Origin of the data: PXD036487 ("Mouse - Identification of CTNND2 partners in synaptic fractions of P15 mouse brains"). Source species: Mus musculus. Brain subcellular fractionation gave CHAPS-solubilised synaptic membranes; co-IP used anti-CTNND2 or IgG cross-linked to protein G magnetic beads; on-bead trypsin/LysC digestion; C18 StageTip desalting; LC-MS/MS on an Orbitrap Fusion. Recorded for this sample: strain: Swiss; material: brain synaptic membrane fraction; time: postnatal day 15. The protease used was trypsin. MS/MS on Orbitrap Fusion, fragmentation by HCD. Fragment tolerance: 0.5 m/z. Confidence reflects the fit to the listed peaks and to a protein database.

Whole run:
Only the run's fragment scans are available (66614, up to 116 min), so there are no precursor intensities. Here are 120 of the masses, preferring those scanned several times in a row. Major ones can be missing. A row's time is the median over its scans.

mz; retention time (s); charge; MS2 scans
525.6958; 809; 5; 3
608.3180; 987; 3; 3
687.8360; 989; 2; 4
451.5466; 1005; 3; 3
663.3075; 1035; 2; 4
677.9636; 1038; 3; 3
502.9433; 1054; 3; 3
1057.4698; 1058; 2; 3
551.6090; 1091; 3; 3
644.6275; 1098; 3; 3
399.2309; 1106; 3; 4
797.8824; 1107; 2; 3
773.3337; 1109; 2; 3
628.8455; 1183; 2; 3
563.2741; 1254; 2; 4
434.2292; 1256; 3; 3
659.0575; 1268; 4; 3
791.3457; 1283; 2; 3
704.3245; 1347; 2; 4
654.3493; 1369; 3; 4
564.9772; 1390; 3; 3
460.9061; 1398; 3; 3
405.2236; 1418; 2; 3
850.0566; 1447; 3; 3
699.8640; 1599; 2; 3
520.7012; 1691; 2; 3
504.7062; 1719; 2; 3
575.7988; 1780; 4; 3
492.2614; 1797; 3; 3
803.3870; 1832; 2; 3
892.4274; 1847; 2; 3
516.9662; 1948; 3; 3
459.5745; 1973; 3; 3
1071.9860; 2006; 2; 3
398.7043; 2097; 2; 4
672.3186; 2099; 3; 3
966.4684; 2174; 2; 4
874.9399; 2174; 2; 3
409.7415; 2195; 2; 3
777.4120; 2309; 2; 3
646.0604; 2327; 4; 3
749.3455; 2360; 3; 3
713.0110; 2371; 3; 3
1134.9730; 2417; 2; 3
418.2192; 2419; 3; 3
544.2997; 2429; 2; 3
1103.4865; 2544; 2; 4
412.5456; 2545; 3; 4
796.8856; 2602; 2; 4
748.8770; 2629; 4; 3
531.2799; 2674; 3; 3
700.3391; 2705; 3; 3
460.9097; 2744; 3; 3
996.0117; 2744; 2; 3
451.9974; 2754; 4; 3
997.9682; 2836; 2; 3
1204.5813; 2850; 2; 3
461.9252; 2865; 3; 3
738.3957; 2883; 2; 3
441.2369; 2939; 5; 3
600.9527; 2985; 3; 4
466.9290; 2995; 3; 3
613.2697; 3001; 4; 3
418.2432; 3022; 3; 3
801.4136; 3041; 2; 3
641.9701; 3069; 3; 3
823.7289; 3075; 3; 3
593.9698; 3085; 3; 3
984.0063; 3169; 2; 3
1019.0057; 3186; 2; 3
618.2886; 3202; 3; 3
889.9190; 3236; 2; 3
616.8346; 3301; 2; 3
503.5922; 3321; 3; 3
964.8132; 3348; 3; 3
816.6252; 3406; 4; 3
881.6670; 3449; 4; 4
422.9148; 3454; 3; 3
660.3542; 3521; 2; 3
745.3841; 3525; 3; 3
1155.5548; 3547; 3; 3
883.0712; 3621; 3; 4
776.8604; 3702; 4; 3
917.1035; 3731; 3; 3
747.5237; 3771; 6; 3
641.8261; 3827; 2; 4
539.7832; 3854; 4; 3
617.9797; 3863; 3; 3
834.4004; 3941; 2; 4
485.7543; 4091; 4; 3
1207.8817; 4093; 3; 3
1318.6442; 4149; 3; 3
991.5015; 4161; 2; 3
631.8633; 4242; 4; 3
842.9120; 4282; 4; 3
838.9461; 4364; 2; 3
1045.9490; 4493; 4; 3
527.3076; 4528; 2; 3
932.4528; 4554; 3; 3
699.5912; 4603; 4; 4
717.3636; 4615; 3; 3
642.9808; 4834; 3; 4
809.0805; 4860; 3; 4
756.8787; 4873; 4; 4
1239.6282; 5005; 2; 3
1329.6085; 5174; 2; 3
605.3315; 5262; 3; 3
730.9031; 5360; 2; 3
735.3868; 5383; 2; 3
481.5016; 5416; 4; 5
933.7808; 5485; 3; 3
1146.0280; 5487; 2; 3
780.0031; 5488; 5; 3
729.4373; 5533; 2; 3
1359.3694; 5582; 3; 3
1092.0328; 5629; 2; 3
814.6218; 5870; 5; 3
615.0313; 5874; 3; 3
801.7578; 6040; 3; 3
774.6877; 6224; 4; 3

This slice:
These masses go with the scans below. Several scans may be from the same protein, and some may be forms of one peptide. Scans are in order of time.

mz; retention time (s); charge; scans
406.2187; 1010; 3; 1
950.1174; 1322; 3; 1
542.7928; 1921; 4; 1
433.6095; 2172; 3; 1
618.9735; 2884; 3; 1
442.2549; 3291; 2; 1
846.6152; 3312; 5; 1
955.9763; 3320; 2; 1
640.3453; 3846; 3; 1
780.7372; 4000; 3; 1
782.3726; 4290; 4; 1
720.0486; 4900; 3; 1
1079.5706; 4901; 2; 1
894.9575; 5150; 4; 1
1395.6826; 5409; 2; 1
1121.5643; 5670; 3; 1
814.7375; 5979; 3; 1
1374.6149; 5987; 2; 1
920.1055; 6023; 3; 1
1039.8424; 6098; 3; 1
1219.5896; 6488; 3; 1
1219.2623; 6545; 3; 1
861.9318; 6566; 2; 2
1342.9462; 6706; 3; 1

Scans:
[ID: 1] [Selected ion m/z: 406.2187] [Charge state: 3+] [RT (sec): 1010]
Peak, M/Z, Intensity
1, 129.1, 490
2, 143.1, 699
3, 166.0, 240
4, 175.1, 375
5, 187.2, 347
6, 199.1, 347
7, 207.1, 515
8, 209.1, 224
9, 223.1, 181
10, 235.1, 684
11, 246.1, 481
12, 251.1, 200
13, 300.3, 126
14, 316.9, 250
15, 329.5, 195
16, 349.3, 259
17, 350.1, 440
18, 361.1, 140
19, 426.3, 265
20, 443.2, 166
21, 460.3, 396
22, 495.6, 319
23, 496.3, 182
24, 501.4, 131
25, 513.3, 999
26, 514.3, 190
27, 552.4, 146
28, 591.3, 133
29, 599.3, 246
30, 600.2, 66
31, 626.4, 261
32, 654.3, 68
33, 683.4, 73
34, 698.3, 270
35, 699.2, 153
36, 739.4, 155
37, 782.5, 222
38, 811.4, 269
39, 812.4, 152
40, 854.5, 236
Leading candidate: KSFDLISHNR
Confidence: 0.99
Source protein: Arf-GAP with SH3 domain, ANK repeat and PH domain-containing protein 1 (Asap1, Q9QWY8)
Labelled peaks: 175.1 -> y1, 199.1 -> b2-NH3, 426.3 -> y3, 496.3 -> y4-NH3, 501.4 -> y8 2+, 513.3 -> y4, 514.3 -> y4 isotope, 591.3 -> b5, 626.4 -> y5, 739.4 -> y6, 854.5 -> y7

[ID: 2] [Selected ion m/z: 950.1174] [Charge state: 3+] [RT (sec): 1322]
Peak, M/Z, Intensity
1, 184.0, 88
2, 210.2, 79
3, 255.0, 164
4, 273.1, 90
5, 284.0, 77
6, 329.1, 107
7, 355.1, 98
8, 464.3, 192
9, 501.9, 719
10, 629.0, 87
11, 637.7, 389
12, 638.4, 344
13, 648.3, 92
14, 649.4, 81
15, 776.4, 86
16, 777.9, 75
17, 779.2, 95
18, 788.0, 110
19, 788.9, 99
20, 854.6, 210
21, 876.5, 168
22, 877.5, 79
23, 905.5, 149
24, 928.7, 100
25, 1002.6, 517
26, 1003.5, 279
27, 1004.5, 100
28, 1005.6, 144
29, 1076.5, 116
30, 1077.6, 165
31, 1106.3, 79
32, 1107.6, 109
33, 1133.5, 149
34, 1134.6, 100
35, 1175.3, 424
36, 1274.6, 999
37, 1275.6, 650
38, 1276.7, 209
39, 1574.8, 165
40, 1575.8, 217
Leading candidate: unknown

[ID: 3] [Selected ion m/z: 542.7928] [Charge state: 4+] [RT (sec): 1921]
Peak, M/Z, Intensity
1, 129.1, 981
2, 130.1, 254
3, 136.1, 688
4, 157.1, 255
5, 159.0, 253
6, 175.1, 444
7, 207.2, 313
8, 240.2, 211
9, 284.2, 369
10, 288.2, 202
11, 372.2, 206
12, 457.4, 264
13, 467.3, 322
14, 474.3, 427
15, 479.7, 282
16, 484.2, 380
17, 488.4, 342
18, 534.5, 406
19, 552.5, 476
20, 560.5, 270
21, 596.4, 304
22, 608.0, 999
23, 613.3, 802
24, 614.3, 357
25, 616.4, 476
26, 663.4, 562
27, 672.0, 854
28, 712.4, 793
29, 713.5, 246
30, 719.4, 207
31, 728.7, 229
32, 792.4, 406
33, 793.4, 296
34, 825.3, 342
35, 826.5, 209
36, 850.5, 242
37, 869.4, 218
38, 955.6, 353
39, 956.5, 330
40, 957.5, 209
Leading candidate: KETDIRSQQQQLVESLHK via the M+1 peak
Confidence: 0.99
Source protein: Nuclear pore complex protein Nup54 (Nup54, Q8BTS4)
Labelled peaks: 129.1 -> y1-H2O, 240.2 -> b2-H2O, 284.2 -> y2, 372.2 -> b6 2+, 474.3 -> b4, 479.7 -> b8 2+, 484.2 -> y4, 608.0 -> b10 2+, 613.3 -> y5, 614.3 -> y5 isotope, 672.0 -> b11 2+, 712.4 -> y6, 713.5 -> y6 isotope, 719.4 -> b12-H2O 2+, 728.7 -> b12 2+, 825.3 -> y7, 826.5 -> y7 isotope, 955.6 -> y16 2+

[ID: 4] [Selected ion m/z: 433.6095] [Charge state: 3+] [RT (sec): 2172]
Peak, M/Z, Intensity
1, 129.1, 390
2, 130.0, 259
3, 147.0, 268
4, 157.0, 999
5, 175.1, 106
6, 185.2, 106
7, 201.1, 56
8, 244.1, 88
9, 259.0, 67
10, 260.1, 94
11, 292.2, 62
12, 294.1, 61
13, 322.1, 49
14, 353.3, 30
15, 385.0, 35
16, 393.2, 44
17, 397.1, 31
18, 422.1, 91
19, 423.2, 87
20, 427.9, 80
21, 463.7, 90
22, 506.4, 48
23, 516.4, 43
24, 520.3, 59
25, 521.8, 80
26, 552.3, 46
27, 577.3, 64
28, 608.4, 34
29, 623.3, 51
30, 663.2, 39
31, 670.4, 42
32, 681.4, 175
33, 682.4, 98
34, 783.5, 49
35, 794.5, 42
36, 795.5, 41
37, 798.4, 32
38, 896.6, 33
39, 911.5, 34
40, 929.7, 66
Leading candidate: KQLTALRDLIK
Confidence: 0.99
Source protein: Arf-GAP with SH3 domain, ANK repeat and PH domain-containing protein 1 (Asap1, Q9QWY8)
Labelled peaks: 129.1 -> y1-H2O or b2 2+, 147.0 -> y1, 260.1 -> y2, 427.9 -> prec-H2O 3+, 463.7 -> b8 2+, 520.3 -> b9 2+, 521.8 -> y9 2+, 794.5 -> b7-NH3, 929.7 -> y8

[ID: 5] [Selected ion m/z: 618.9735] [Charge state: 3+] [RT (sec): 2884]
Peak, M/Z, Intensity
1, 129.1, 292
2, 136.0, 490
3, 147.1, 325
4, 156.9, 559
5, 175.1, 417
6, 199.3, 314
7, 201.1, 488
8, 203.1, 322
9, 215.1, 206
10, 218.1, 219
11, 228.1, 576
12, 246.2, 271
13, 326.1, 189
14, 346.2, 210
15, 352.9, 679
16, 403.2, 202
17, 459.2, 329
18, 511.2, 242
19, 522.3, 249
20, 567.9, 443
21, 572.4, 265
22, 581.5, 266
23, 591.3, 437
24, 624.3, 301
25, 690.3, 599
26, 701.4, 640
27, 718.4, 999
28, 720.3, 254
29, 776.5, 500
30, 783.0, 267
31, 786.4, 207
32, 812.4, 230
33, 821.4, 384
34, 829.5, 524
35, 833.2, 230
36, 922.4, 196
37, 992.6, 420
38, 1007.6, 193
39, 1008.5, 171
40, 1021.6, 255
Leading candidate: VDGKTGDIFTTETSIDR
Confidence: 0.99
Source protein: Protocadherin 1 (Pcdh1, Q8CFX3)
Labelled peaks: 175.1 -> y1, 201.1 -> b4 2+, 215.1 -> b2, 403.2 -> y3, 591.3 -> y5, 720.3 -> y6, 786.4 -> b8, 812.4 -> y15-NH3 2+ or y15-H2O 2+, 821.4 -> y7, 922.4 -> y8

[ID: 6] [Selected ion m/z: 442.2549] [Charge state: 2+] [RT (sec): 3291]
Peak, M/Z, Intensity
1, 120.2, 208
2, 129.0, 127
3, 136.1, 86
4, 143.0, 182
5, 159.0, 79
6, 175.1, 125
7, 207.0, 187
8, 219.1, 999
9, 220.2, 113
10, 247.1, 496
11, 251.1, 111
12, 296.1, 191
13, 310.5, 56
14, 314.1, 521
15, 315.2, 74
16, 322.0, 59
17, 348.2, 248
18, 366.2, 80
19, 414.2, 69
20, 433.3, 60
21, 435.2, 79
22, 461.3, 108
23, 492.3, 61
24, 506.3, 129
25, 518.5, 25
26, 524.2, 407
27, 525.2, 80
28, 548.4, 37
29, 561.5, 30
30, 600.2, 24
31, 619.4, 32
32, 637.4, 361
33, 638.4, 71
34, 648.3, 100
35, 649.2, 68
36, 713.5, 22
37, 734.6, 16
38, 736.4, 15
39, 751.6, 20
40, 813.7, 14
Leading candidate: FVIPLHSA
Confidence: 0.80
Source protein: Enhancer of mRNA-decapping protein 3 (Edc3, Q8K2D3), if the peptide is right
Labelled peaks: 159.0 -> y2-H2O, 219.1 -> a2, 247.1 -> b2, 296.1 -> y3-H2O, 314.1 -> y3, 433.3 -> prec-H2O 2+, 506.3 -> y5-H2O, 524.2 -> y5, 525.2 -> y5 isotope, 619.4 -> y6-H2O, 637.4 -> y6, 638.4 -> y6 isotope, 736.4 -> y7

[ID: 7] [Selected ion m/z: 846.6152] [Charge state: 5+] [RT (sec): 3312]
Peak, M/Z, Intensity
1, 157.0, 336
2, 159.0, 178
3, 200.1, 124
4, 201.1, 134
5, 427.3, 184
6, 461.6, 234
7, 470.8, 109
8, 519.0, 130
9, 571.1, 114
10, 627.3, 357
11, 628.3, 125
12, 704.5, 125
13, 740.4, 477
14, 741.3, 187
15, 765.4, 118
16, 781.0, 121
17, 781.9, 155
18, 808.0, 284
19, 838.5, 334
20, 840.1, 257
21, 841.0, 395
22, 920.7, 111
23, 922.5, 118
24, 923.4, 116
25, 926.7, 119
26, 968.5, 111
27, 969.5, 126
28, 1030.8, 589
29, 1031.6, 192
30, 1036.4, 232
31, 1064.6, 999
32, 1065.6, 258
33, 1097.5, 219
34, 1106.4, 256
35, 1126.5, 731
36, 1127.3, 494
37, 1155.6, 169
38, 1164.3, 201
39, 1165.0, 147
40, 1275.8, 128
Leading candidate: HSSTDVLLSVTGEQYGRPISGQKEVHGMAQPSQNNYWK
Confidence: 0.90
Source protein: Stromal cell-derived factor 2 (Sdf2, Q9DCT5)
Labelled peaks: 157.0 -> b3 2+, 159.0 -> immonium W, 427.3 -> b8 2+, 470.8 -> b9 2+, 519.0 -> y8 2+, 571.1 -> b11 2+, 627.3 -> b6, 628.3 -> b6 isotope, 740.4 -> b7, 741.3 -> b7 isotope, 781.0 -> y13 2+, 922.5 -> b9-H2O, 968.5 -> y25 3+, 1030.8 -> y27 3+, 1036.4 -> y8, 1064.6 -> b20 2+, 1097.5 -> y29 3+ or b31 3+, 1126.5 -> y30 3+ or b32 3+, 1164.3 -> y31 3+

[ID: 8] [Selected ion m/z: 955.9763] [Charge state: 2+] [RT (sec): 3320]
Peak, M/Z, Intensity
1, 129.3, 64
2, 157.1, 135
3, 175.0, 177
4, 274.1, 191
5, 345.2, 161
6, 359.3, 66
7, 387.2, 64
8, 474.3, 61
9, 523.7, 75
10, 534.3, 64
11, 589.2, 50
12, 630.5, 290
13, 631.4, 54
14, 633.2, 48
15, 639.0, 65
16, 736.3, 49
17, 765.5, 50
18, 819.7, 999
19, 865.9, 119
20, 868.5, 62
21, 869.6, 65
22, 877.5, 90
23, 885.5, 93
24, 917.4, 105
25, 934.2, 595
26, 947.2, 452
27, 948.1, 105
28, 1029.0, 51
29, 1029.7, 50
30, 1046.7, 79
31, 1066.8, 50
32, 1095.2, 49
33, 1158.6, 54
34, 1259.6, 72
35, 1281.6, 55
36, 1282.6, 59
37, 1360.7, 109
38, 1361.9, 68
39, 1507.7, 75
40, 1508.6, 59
Leading candidate: TGDIFTTETSIDREGLR
Confidence: 0.99
Source protein: Protocadherin 1 (Pcdh1, Q8CFX3)
Labelled peaks: 157.1 -> y1-H2O, 175.0 -> y1, 274.1 -> b3, 345.2 -> y3, 359.3 -> a4, 387.2 -> b4, 474.3 -> y4, 523.7 -> y9 2+, 534.3 -> b5, 630.5 -> y5, 631.4 -> y5 isotope, 639.0 -> y11 2+, 736.3 -> b7, 819.7 -> y14 2+, 947.2 -> prec-H2O 2+, 1029.7 -> y9-NH3, 1046.7 -> y9, 1158.6 -> y10-NH3, 1259.6 -> y11-NH3, 1281.6 -> b12, 1360.7 -> y12-NH3, 1507.7 -> y13-NH3, 1508.6 -> y13-NH3 isotope

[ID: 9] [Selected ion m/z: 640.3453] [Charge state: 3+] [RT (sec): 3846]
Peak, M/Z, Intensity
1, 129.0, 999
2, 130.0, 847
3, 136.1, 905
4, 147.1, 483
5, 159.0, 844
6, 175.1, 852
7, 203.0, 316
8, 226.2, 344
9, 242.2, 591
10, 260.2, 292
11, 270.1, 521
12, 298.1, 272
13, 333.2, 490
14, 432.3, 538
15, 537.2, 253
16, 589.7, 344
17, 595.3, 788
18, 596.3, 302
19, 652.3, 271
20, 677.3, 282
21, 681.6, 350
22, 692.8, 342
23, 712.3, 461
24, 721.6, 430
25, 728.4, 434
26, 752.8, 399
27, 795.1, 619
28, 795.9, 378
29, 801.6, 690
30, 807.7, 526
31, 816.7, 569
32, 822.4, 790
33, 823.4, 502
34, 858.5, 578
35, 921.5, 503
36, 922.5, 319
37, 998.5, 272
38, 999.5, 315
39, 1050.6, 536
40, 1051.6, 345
Leading candidate: SSLQLDPKEVGGLYVASR
Confidence: 0.99
Source protein: Arf-GAP with SH3 domain, ANK repeat and PH domain-containing protein 1 (Asap1, Q9QWY8)
Labelled peaks: 136.1 -> immonium Y, 147.1 -> a2, 175.1 -> y1, 260.2 -> a3, 298.1 -> y5 2+, 333.2 -> y3, 432.3 -> y4, 589.7 -> y11 2+, 595.3 -> y5, 596.3 -> y5 isotope, 752.8 -> y14 2+, 816.7 -> y15 2+, 822.4 -> y8, 823.4 -> y8 isotope, 921.5 -> y9, 922.5 -> y9 isotope, 998.5 -> b9, 1050.6 -> y10, 1051.6 -> y10 isotope

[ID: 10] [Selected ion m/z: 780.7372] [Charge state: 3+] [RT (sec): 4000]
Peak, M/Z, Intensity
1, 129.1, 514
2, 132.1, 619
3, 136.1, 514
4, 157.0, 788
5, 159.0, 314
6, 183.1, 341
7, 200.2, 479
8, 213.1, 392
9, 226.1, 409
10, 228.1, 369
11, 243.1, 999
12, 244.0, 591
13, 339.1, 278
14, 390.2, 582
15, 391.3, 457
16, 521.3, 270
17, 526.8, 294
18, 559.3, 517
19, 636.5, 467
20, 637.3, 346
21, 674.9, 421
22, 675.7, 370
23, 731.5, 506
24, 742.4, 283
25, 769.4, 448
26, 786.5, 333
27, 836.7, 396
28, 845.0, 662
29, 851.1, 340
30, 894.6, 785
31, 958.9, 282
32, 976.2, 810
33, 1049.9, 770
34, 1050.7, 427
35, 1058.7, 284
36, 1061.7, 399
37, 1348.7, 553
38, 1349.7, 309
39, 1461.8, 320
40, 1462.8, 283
Leading candidate: NQFYVQVLGTEYEVAQRPAK
Confidence: 0.90
Source protein: Signal peptide, CUB and EGF-like domain-containing protein 1 (Scube1, Q6NZL8)
Labelled peaks: 129.1 -> y1-H2O, 136.1 -> immonium Y, 200.2 -> y2-H2O, 226.1 -> b2-NH3, 243.1 -> b2, 390.2 -> b3, 521.3 -> y14 3+, 674.9 -> y12 2+, 731.5 -> y13 2+, 769.4 -> y7, 786.5 -> b13 2+, 845.0 -> y15 2+, 894.6 -> y16 2+, 976.2 -> y17 2+, 1049.9 -> y18 2+, 1061.7 -> y9, 1348.7 -> y12, 1349.7 -> y12 isotope, 1461.8 -> y13, 1462.8 -> y13 isotope

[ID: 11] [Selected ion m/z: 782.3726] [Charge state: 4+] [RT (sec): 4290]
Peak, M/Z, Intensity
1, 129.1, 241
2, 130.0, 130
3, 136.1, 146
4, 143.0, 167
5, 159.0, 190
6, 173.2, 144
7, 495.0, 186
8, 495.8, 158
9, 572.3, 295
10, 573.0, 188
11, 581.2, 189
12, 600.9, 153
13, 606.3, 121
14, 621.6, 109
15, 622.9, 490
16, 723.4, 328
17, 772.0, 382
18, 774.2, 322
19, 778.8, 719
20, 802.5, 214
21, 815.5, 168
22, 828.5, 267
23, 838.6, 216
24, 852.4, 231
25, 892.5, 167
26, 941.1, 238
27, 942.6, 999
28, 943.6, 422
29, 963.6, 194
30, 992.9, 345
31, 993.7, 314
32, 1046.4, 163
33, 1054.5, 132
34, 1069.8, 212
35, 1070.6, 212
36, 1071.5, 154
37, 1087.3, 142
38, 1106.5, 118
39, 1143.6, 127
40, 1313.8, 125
Leading candidate: unidentified

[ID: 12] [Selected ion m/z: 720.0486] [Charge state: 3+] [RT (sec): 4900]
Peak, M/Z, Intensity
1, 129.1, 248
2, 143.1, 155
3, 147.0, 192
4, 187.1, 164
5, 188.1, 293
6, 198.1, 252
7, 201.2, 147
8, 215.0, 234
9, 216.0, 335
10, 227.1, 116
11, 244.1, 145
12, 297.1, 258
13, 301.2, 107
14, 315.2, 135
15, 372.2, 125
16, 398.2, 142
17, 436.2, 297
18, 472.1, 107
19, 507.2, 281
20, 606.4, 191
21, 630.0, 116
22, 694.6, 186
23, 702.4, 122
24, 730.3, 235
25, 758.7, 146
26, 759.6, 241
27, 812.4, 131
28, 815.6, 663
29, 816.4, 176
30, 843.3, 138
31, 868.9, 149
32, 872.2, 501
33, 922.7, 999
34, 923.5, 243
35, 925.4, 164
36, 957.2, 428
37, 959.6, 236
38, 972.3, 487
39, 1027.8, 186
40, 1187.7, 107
Leading candidate: NTVTLLEEALDQDRTALQK
Confidence: 0.99
Source protein: Arf-GAP with SH3 domain, ANK repeat and PH domain-containing protein 1 (Asap1, Q9QWY8)
Labelled peaks: 129.1 -> y1-H2O, 147.0 -> y1, 188.1 -> a2, 198.1 -> b2-H2O, 216.0 -> b2, 297.1 -> b3-H2O, 315.2 -> b3, 398.2 -> b4-H2O, 630.0 -> y11 2+, 694.6 -> y12 2+, 758.7 -> y13 2+, 815.6 -> y14 2+, 872.2 -> y15 2+, 922.7 -> y16 2+, 959.6 -> y8, 972.3 -> y17 2+, 1187.7 -> y10

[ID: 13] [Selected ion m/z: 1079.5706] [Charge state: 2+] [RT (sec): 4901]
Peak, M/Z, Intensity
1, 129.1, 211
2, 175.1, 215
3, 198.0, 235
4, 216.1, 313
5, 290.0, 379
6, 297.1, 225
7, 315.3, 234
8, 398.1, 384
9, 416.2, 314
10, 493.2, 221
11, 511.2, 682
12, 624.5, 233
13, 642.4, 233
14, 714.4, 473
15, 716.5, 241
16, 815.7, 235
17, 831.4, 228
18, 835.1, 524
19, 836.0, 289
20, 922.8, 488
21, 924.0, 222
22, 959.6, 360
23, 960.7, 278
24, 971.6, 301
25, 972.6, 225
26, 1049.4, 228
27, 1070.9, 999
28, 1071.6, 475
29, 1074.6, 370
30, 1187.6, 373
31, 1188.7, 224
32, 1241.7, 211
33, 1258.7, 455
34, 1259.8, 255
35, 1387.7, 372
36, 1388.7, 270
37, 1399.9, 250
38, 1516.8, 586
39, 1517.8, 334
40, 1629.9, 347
The same neutral mass as scan 12, at another charge and at about the same time. The peaks in common include scan 12's b2, b3, y8, y10, y14 2+ and y16 2+.
Leading candidate: NTVTLLEEALDQDRTALQK
Confidence: 0.99
Source protein: Arf-GAP with SH3 domain, ANK repeat and PH domain-containing protein 1 (Asap1, Q9QWY8)
Labelled peaks: 129.1 -> y1-H2O, 198.0 -> b2-H2O, 216.1 -> b2, 297.1 -> b3-H2O, 315.3 -> b3, 416.2 -> b4, 511.2 -> b5-H2O, 624.5 -> b6-H2O, 642.4 -> b6, 716.5 -> y6, 815.7 -> y14 2+, 831.4 -> y7, 922.8 -> y16 2+, 959.6 -> y8, 960.7 -> y8 isotope, 971.6 -> b9, 972.6 -> b9 isotope, 1070.9 -> prec-H2O 2+, 1074.6 -> y9, 1187.6 -> y10, 1188.7 -> y10 isotope, 1241.7 -> y11-NH3, 1258.7 -> y11, 1259.8 -> y11 isotope, 1387.7 -> y12, 1388.7 -> y12 isotope, 1516.8 -> y13, 1517.8 -> y13 isotope, 1629.9 -> y14

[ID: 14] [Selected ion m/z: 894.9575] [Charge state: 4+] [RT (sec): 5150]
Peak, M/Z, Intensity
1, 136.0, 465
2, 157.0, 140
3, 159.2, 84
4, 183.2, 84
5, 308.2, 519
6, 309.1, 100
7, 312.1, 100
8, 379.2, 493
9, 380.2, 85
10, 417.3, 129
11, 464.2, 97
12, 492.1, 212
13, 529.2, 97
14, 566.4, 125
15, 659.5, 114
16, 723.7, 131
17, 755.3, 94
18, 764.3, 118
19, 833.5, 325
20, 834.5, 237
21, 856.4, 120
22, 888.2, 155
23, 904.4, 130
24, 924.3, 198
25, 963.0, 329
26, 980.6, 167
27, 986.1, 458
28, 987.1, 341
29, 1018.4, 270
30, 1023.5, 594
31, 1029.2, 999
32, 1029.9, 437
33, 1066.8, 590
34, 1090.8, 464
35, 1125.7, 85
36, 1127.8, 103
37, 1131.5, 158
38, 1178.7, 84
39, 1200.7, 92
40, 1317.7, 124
Leading candidate: SGYAIQADEEQLRVQLDTIQGELNAPTQFKGR via the M+1 peak
Confidence: 0.90
Source protein: Nuclear pore complex protein Nup54 (Nup54, Q8BTS4)
Labelled peaks: 136.0 -> immonium Y, 157.0 -> y1-H2O, 308.2 -> b3, 379.2 -> b4, 380.2 -> b4 isotope, 417.3 -> y7 2+, 464.2 -> a5, 492.1 -> b5, 566.4 -> y10 2+, 659.5 -> y12 2+, 723.7 -> y13 2+, 833.5 -> y7, 888.2 -> y16 2+, 904.4 -> y8, 924.3 -> y24 3+, 963.0 -> y25 3+, 986.1 -> y26 3+, 1018.4 -> y9, 1029.2 -> y27 3+, 1066.8 -> y28 3+, 1131.5 -> y10, 1317.7 -> y12

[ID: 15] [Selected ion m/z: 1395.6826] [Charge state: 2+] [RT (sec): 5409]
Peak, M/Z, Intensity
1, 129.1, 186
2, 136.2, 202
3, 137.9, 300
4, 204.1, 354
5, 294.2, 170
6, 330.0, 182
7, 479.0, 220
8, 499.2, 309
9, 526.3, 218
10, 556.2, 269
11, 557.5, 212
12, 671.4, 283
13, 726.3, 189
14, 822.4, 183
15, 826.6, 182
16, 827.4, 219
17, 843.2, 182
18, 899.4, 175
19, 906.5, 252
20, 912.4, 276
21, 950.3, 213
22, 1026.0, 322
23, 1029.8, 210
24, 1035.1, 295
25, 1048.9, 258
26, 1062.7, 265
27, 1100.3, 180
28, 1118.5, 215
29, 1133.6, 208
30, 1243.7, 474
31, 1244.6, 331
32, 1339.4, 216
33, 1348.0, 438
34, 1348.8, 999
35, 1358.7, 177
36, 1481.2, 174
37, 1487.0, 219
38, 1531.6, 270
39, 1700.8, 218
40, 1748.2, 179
Leading candidate: DLTQNTAVSINFKDPQFAEDYVFK
Confidence: 0.90
Source protein: 5'-3' exoribonuclease 2 (Xrn2, Q9DBR1)
Labelled peaks: 129.1 -> y1-H2O, 136.2 -> immonium Y, 294.2 -> y2, 330.0 -> b3, 556.2 -> y4, 671.4 -> y5, 726.3 -> b7-H2O, 826.6 -> b8-NH3, 843.2 -> b8, 912.4 -> b9-H2O, 1243.7 -> y10, 1244.6 -> y10 isotope, 1358.7 -> y11, 1487.0 -> y12

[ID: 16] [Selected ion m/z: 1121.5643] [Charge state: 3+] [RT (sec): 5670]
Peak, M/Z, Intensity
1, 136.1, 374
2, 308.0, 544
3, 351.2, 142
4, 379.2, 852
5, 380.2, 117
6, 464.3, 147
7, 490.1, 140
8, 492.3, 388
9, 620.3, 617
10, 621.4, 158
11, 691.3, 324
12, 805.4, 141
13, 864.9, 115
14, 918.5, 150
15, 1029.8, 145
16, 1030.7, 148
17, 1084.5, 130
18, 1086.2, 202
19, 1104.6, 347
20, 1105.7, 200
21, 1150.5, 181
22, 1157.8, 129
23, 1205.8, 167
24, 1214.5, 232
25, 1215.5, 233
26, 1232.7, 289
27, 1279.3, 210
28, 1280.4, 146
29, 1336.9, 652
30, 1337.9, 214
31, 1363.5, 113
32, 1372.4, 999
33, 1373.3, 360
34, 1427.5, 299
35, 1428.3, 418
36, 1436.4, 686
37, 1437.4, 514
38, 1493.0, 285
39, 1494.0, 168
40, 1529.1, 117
Leading candidate: SGYAIQADEEQLRVQLDTIQGELNAPTQFK
Confidence: 0.99
Source protein: Nuclear pore complex protein Nup54 (Nup54, Q8BTS4)
Labelled peaks: 136.1 -> immonium Y, 308.0 -> b3, 351.2 -> a4, 379.2 -> b4, 380.2 -> b4 isotope, 464.3 -> a5, 492.3 -> b5, 620.3 -> y5 or b6, 691.3 -> b7 or y6, 805.4 -> y7, 918.5 -> y8, 1029.8 -> y18 2+, 1086.2 -> y19 2+, 1104.6 -> y10, 1105.7 -> y10 isotope, 1205.8 -> y21-H2O 2+, 1232.7 -> y11, 1279.3 -> y22 2+, 1336.9 -> y23 2+ or b24 2+, 1363.5 -> b25-H2O 2+ or y24-H2O 2+, 1372.4 -> y24 2+ or b25 2+, 1436.4 -> y25 2+, 1493.0 -> y26 2+

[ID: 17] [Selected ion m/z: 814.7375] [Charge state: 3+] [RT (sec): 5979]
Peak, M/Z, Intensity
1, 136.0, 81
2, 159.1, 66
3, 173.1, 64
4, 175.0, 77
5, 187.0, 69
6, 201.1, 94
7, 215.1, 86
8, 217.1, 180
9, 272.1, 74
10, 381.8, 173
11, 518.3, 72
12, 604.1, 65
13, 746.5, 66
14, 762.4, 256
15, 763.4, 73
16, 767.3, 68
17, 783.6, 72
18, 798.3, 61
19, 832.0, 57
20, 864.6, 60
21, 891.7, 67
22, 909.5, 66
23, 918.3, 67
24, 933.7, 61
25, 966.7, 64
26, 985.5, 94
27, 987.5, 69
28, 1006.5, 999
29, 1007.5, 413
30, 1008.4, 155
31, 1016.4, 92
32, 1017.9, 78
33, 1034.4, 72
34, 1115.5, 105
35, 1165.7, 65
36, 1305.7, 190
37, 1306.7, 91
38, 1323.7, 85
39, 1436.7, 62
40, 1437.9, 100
Leading candidate: EYLERELTMASLPFPFDVER
Confidence: 0.99
Source protein: 5'-3' exoribonuclease 2 (Xrn2, Q9DBR1)
Labelled peaks: 136.0 -> immonium Y, 175.0 -> y1, 381.8 -> y6 2+, 518.3 -> y4, 604.1 -> y10 2+, 746.5 -> y13-H2O 2+, 762.4 -> y6, 763.4 -> y6 isotope, 767.3 -> b13 2+, 832.0 -> b14-H2O 2+, 909.5 -> y7, 933.7 -> b7, 1006.5 -> y8, 1007.5 -> y8 isotope, 1016.4 -> b8-H2O, 1034.4 -> b8, 1165.7 -> b9, 1305.7 -> b11-H2O, 1306.7 -> b11-H2O isotope, 1323.7 -> b11, 1436.7 -> b12

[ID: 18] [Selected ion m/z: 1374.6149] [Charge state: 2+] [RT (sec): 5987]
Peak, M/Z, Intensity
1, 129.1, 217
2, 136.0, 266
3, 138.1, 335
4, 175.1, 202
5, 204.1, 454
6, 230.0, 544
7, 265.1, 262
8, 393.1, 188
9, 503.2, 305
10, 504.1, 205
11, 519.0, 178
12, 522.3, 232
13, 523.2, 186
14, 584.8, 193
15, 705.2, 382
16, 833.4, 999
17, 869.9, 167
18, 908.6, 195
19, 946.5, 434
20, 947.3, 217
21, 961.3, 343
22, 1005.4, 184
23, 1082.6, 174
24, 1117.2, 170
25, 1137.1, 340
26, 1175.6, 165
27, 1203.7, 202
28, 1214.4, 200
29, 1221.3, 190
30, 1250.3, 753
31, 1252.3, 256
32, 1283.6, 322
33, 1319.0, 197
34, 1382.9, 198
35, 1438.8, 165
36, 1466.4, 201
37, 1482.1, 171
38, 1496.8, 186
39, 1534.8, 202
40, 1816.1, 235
Leading candidate: TYFFSAESPEEQEAWIQAMGEAAR
Confidence: 0.90
Source protein: Pleckstrin homology domain-containing family A member 6 (Plekha6, Q7TQG1)
Labelled peaks: 136.0 -> immonium Y, 175.1 -> y1, 265.1 -> b2, 503.2 -> y5, 705.2 -> y7, 833.4 -> y8, 908.6 -> y16 2+, 946.5 -> y9, 947.3 -> y9 isotope, 1203.7 -> y11

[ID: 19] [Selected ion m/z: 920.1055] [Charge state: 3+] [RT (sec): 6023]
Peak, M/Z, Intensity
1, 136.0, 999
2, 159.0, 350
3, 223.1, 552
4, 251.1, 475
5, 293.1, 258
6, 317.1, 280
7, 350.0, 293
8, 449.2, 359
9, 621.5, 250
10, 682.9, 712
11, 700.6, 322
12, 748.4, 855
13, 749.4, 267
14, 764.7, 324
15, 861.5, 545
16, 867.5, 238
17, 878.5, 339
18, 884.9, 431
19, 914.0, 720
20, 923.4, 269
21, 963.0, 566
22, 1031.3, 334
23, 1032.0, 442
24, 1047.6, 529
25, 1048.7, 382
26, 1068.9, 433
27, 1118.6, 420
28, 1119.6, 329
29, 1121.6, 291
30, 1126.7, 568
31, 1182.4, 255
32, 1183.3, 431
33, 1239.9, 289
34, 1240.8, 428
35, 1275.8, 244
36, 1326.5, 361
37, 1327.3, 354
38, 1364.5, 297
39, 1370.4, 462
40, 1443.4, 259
Leading candidate: TYHFQAEDEQDYIAWISVLTNSK
Confidence: 0.90
Source protein: Arf-GAP with SH3 domain, ANK repeat and PH domain-containing protein 1 (Asap1, Q9QWY8)
Labelled peaks: 136.0 -> immonium Y, 159.0 -> immonium W, 449.2 -> y4, 682.9 -> b11 2+, 748.4 -> y7, 749.4 -> y7 isotope, 764.7 -> b12 2+, 861.5 -> y8, 1047.6 -> y9, 1048.7 -> y9 isotope, 1118.6 -> y10, 1119.6 -> y10 isotope, 1121.6 -> b9, 1364.5 -> b11

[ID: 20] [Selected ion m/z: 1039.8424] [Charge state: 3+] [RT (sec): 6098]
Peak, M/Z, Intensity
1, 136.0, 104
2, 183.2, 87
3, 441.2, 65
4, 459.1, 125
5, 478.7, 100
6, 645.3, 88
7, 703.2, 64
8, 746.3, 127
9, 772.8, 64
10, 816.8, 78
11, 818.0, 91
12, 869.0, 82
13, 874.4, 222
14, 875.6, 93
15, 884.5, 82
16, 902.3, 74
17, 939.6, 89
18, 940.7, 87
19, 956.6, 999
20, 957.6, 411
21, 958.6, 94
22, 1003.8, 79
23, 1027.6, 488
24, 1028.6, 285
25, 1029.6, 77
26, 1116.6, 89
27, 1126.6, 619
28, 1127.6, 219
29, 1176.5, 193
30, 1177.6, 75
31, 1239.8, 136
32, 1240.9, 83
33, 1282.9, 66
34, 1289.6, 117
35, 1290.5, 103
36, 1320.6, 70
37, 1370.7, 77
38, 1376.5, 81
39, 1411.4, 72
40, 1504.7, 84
Leading candidate: KEWNGMMGELLSGQADMIVAPLTINNER
Confidence: 0.90
Source protein: Glutamate receptor ionotropic, NMDA 1 (Grin1, P35438)
Labelled peaks: 478.7 -> y8 2+, 645.3 -> y5, 746.3 -> y6 or b6, 816.8 -> b15 2+, 874.4 -> b16 2+, 939.6 -> b17 2+ or y8-NH3, 956.6 -> y8, 957.6 -> y8 isotope, 1027.6 -> y9, 1028.6 -> y9 isotope, 1126.6 -> y10, 1127.6 -> y10 isotope, 1176.5 -> b10, 1177.6 -> b10 isotope, 1239.8 -> y11, 1240.9 -> y11 isotope, 1289.6 -> b11, 1290.5 -> b11 isotope, 1370.7 -> y12, 1376.5 -> b12

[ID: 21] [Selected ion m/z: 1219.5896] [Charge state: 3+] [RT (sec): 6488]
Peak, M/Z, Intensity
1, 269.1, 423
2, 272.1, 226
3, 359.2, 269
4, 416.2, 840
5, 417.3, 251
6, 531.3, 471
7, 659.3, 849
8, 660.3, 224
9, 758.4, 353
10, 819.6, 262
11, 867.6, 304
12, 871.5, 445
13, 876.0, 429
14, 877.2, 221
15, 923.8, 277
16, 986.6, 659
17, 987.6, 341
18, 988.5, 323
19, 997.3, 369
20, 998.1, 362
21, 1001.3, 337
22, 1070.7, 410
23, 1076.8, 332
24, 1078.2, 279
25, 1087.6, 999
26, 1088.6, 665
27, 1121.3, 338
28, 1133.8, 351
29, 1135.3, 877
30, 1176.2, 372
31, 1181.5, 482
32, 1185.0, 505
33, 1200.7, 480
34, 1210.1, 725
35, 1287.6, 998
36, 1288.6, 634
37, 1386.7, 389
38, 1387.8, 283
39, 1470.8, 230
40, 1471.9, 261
Leading candidate: EGLRECQNQIPGNPCILEFEVSITDLVQN(+0.98)GSPR
Confidence: 0.85
Source protein: Protocadherin 1 (Pcdh1, Q8CFX3)
Labelled peaks: 272.1 -> y2 or a3, 359.2 -> y3, 416.2 -> y4, 417.3 -> y4 isotope, 531.3 -> y5, 659.3 -> y6, 660.3 -> y6 isotope, 758.4 -> y7, 871.5 -> y8, 986.6 -> y9, 987.6 -> y9 isotope, 1087.6 -> y10, 1088.6 -> y10 isotope, 1200.7 -> y11, 1287.6 -> y12, 1288.6 -> y12 isotope, 1386.7 -> y13, 1387.8 -> y13 isotope

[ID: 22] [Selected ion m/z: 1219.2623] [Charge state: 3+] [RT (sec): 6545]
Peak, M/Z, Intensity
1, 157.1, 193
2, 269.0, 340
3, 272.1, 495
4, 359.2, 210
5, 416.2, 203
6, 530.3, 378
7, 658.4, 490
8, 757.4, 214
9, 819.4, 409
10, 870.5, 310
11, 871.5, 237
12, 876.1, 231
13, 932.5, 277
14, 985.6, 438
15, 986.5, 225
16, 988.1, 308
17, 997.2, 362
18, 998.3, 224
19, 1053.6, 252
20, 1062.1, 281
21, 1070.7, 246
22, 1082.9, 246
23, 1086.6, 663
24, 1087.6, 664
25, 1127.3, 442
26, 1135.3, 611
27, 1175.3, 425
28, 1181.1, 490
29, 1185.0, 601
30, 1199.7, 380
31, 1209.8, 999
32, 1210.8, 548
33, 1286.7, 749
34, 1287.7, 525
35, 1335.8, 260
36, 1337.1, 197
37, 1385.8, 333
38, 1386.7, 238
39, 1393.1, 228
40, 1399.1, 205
Leading candidate: EGLRECQNQIPGNPCILEFEVSITDLVQNGSPR
Confidence: 0.90
Source protein: Protocadherin 1 (Pcdh1, Q8CFX3)
Labelled peaks: 157.1 -> y1-H2O, 272.1 -> y2 or a3, 359.2 -> y3, 416.2 -> y4, 530.3 -> y5, 658.4 -> y6, 757.4 -> y7, 870.5 -> y8, 985.6 -> y9, 986.5 -> y9 isotope, 1086.6 -> y10, 1199.7 -> y11, 1286.7 -> y12, 1287.7 -> y12 isotope, 1385.8 -> y13, 1386.7 -> y13 isotope

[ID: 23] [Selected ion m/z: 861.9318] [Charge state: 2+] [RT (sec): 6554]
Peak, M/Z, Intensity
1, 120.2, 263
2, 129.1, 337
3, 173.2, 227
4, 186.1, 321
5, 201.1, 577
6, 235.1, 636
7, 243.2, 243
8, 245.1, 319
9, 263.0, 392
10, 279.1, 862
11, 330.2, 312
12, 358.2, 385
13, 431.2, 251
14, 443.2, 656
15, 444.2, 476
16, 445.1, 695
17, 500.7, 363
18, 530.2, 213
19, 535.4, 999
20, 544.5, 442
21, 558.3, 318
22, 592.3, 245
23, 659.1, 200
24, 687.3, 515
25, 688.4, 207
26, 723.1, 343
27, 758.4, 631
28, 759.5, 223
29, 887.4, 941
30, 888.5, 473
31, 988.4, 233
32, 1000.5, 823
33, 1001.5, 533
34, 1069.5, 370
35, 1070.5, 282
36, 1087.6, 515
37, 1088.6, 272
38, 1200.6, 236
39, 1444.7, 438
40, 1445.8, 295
Leading candidate: AAGKDPFAELSLEDFL
Confidence: 0.99
Source protein: Phosphatidylinositol binding clathrin assembly protein (Picalm, A0A1L1SUR7)
Labelled peaks: 120.2 -> immonium F, 279.1 -> y2, 443.2 -> b5, 500.7 -> b10 2+, 544.5 -> b11 2+, 687.3 -> b7, 688.4 -> b7 isotope, 758.4 -> b8, 759.5 -> b8 isotope, 887.4 -> b9, 888.5 -> b9 isotope, 1000.5 -> b10, 1001.5 -> b10 isotope, 1069.5 -> b11-H2O, 1087.6 -> b11, 1088.6 -> b11 isotope, 1200.6 -> b12, 1444.7 -> b14, 1445.8 -> b14 isotope

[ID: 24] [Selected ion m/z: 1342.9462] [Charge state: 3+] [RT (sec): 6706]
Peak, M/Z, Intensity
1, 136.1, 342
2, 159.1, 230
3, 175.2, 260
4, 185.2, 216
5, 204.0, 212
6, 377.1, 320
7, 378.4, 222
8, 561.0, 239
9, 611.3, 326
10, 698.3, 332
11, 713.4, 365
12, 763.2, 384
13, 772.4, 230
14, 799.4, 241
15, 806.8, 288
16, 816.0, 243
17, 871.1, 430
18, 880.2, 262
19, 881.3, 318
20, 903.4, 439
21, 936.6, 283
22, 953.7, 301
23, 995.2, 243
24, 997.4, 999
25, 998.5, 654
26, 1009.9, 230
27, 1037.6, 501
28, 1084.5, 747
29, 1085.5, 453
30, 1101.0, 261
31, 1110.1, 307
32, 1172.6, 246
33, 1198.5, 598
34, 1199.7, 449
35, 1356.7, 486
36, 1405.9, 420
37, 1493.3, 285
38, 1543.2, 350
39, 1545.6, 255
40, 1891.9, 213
Leading candidate: DSLWNRMPDQISVSEFIAETTEDYNSPTTSSFTTR via the M+1 peak
Confidence: 0.55
Competing matches: DSLWNRMPDQISVSEFIAETTEDYN(+0.98)SPTTSSFTTR - 0.35
Source protein: Arf-GAP with SH3 domain, ANK repeat and PH domain-containing protein 1 (Asap1, Q9QWY8)
Labelled peaks (top candidate): 136.1 -> immonium Y, 159.1 -> immonium W, 175.2 -> y1, 185.2 -> b2-H2O, 377.1 -> y3, 611.3 -> y5, 698.3 -> y6, 772.4 -> b6, 799.4 -> y7, 880.2 -> b15 2+, 903.4 -> b7, 953.7 -> b16 2+, 997.4 -> y9, 998.5 -> y9 isotope, 1009.9 -> b17 2+, 1084.5 -> y10, 1085.5 -> y10 isotope, 1101.0 -> b19-H2O 2+, 1110.1 -> b19 2+, 1198.5 -> y11, 1356.7 -> b11

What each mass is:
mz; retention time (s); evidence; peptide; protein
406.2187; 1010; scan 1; KSFDLISHNR; Asap1
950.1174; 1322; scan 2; unassigned; -
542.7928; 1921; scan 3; KETDIRSQQQQLVESLHK via the M+1 peak; Nup54
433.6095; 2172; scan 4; KQLTALRDLIK; Asap1
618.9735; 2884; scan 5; VDGKTGDIFTTETSIDR; Pcdh1
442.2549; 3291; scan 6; FVIPLHSA (uncertain); Edc3, if the peptide is right
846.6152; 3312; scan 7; HSSTDVLLSVTGEQYGRPISGQKEVHGMAQPSQNNYWK; Sdf2
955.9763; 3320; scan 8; TGDIFTTETSIDREGLR; Pcdh1
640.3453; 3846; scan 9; SSLQLDPKEVGGLYVASR; Asap1
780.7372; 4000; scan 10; NQFYVQVLGTEYEVAQRPAK; Scube1
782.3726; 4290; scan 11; unassigned; -
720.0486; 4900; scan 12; NTVTLLEEALDQDRTALQK; Asap1
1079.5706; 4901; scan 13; NTVTLLEEALDQDRTALQK; Asap1
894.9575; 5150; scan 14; SGYAIQADEEQLRVQLDTIQGELNAPTQFKGR via the M+1 peak; Nup54
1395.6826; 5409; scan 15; DLTQNTAVSINFKDPQFAEDYVFK; Xrn2
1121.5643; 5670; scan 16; SGYAIQADEEQLRVQLDTIQGELNAPTQFK; Nup54
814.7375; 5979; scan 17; EYLERELTMASLPFPFDVER; Xrn2
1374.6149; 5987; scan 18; TYFFSAESPEEQEAWIQAMGEAAR; Plekha6
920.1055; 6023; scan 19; TYHFQAEDEQDYIAWISVLTNSK; Asap1
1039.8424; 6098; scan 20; KEWNGMMGELLSGQADMIVAPLTINNER; Grin1
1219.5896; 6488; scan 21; EGLRECQNQIPGNPCILEFEVSITDLVQN(+0.98)GSPR; Pcdh1
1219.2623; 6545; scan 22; EGLRECQNQIPGNPCILEFEVSITDLVQNGSPR; Pcdh1
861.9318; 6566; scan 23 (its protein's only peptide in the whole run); AAGKDPFAELSLEDFL; Picalm (rests on one peptide)
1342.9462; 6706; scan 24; DSLWNRMPDQISVSEFIAETTEDYNSPTTSSFTTR via the M+1 peak (uncertain); Asap1

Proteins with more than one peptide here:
- Scans 1, 4, 9, 12, 13, 19 and 24: 6 peptides of Arf-GAP with SH3 domain, ANK repeat and PH domain-containing protein 1 (Asap1, Q9QWY8). These scans cover residues 15-49, 55-73, 284-312 and 398-430 of its 1147 residues.
- Scans 3, 14 and 16: 3 peptides of Nuclear pore complex protein Nup54 (Nup54, Q8BTS4). These scans cover residues 201-218 and 402-433 of its 510 residues.
- Scans 5, 8, 21 and 22: 3 peptides of Protocadherin 1 (Pcdh1, Q8CFX3). These scans cover residues 79-128 of its 1038 residues.
- Scans 15 and 17: 2 peptides of 5'-3' exoribonuclease 2 (Xrn2, Q9DBR1). These scans cover residues 311-330 and 744-767 of its 951 residues.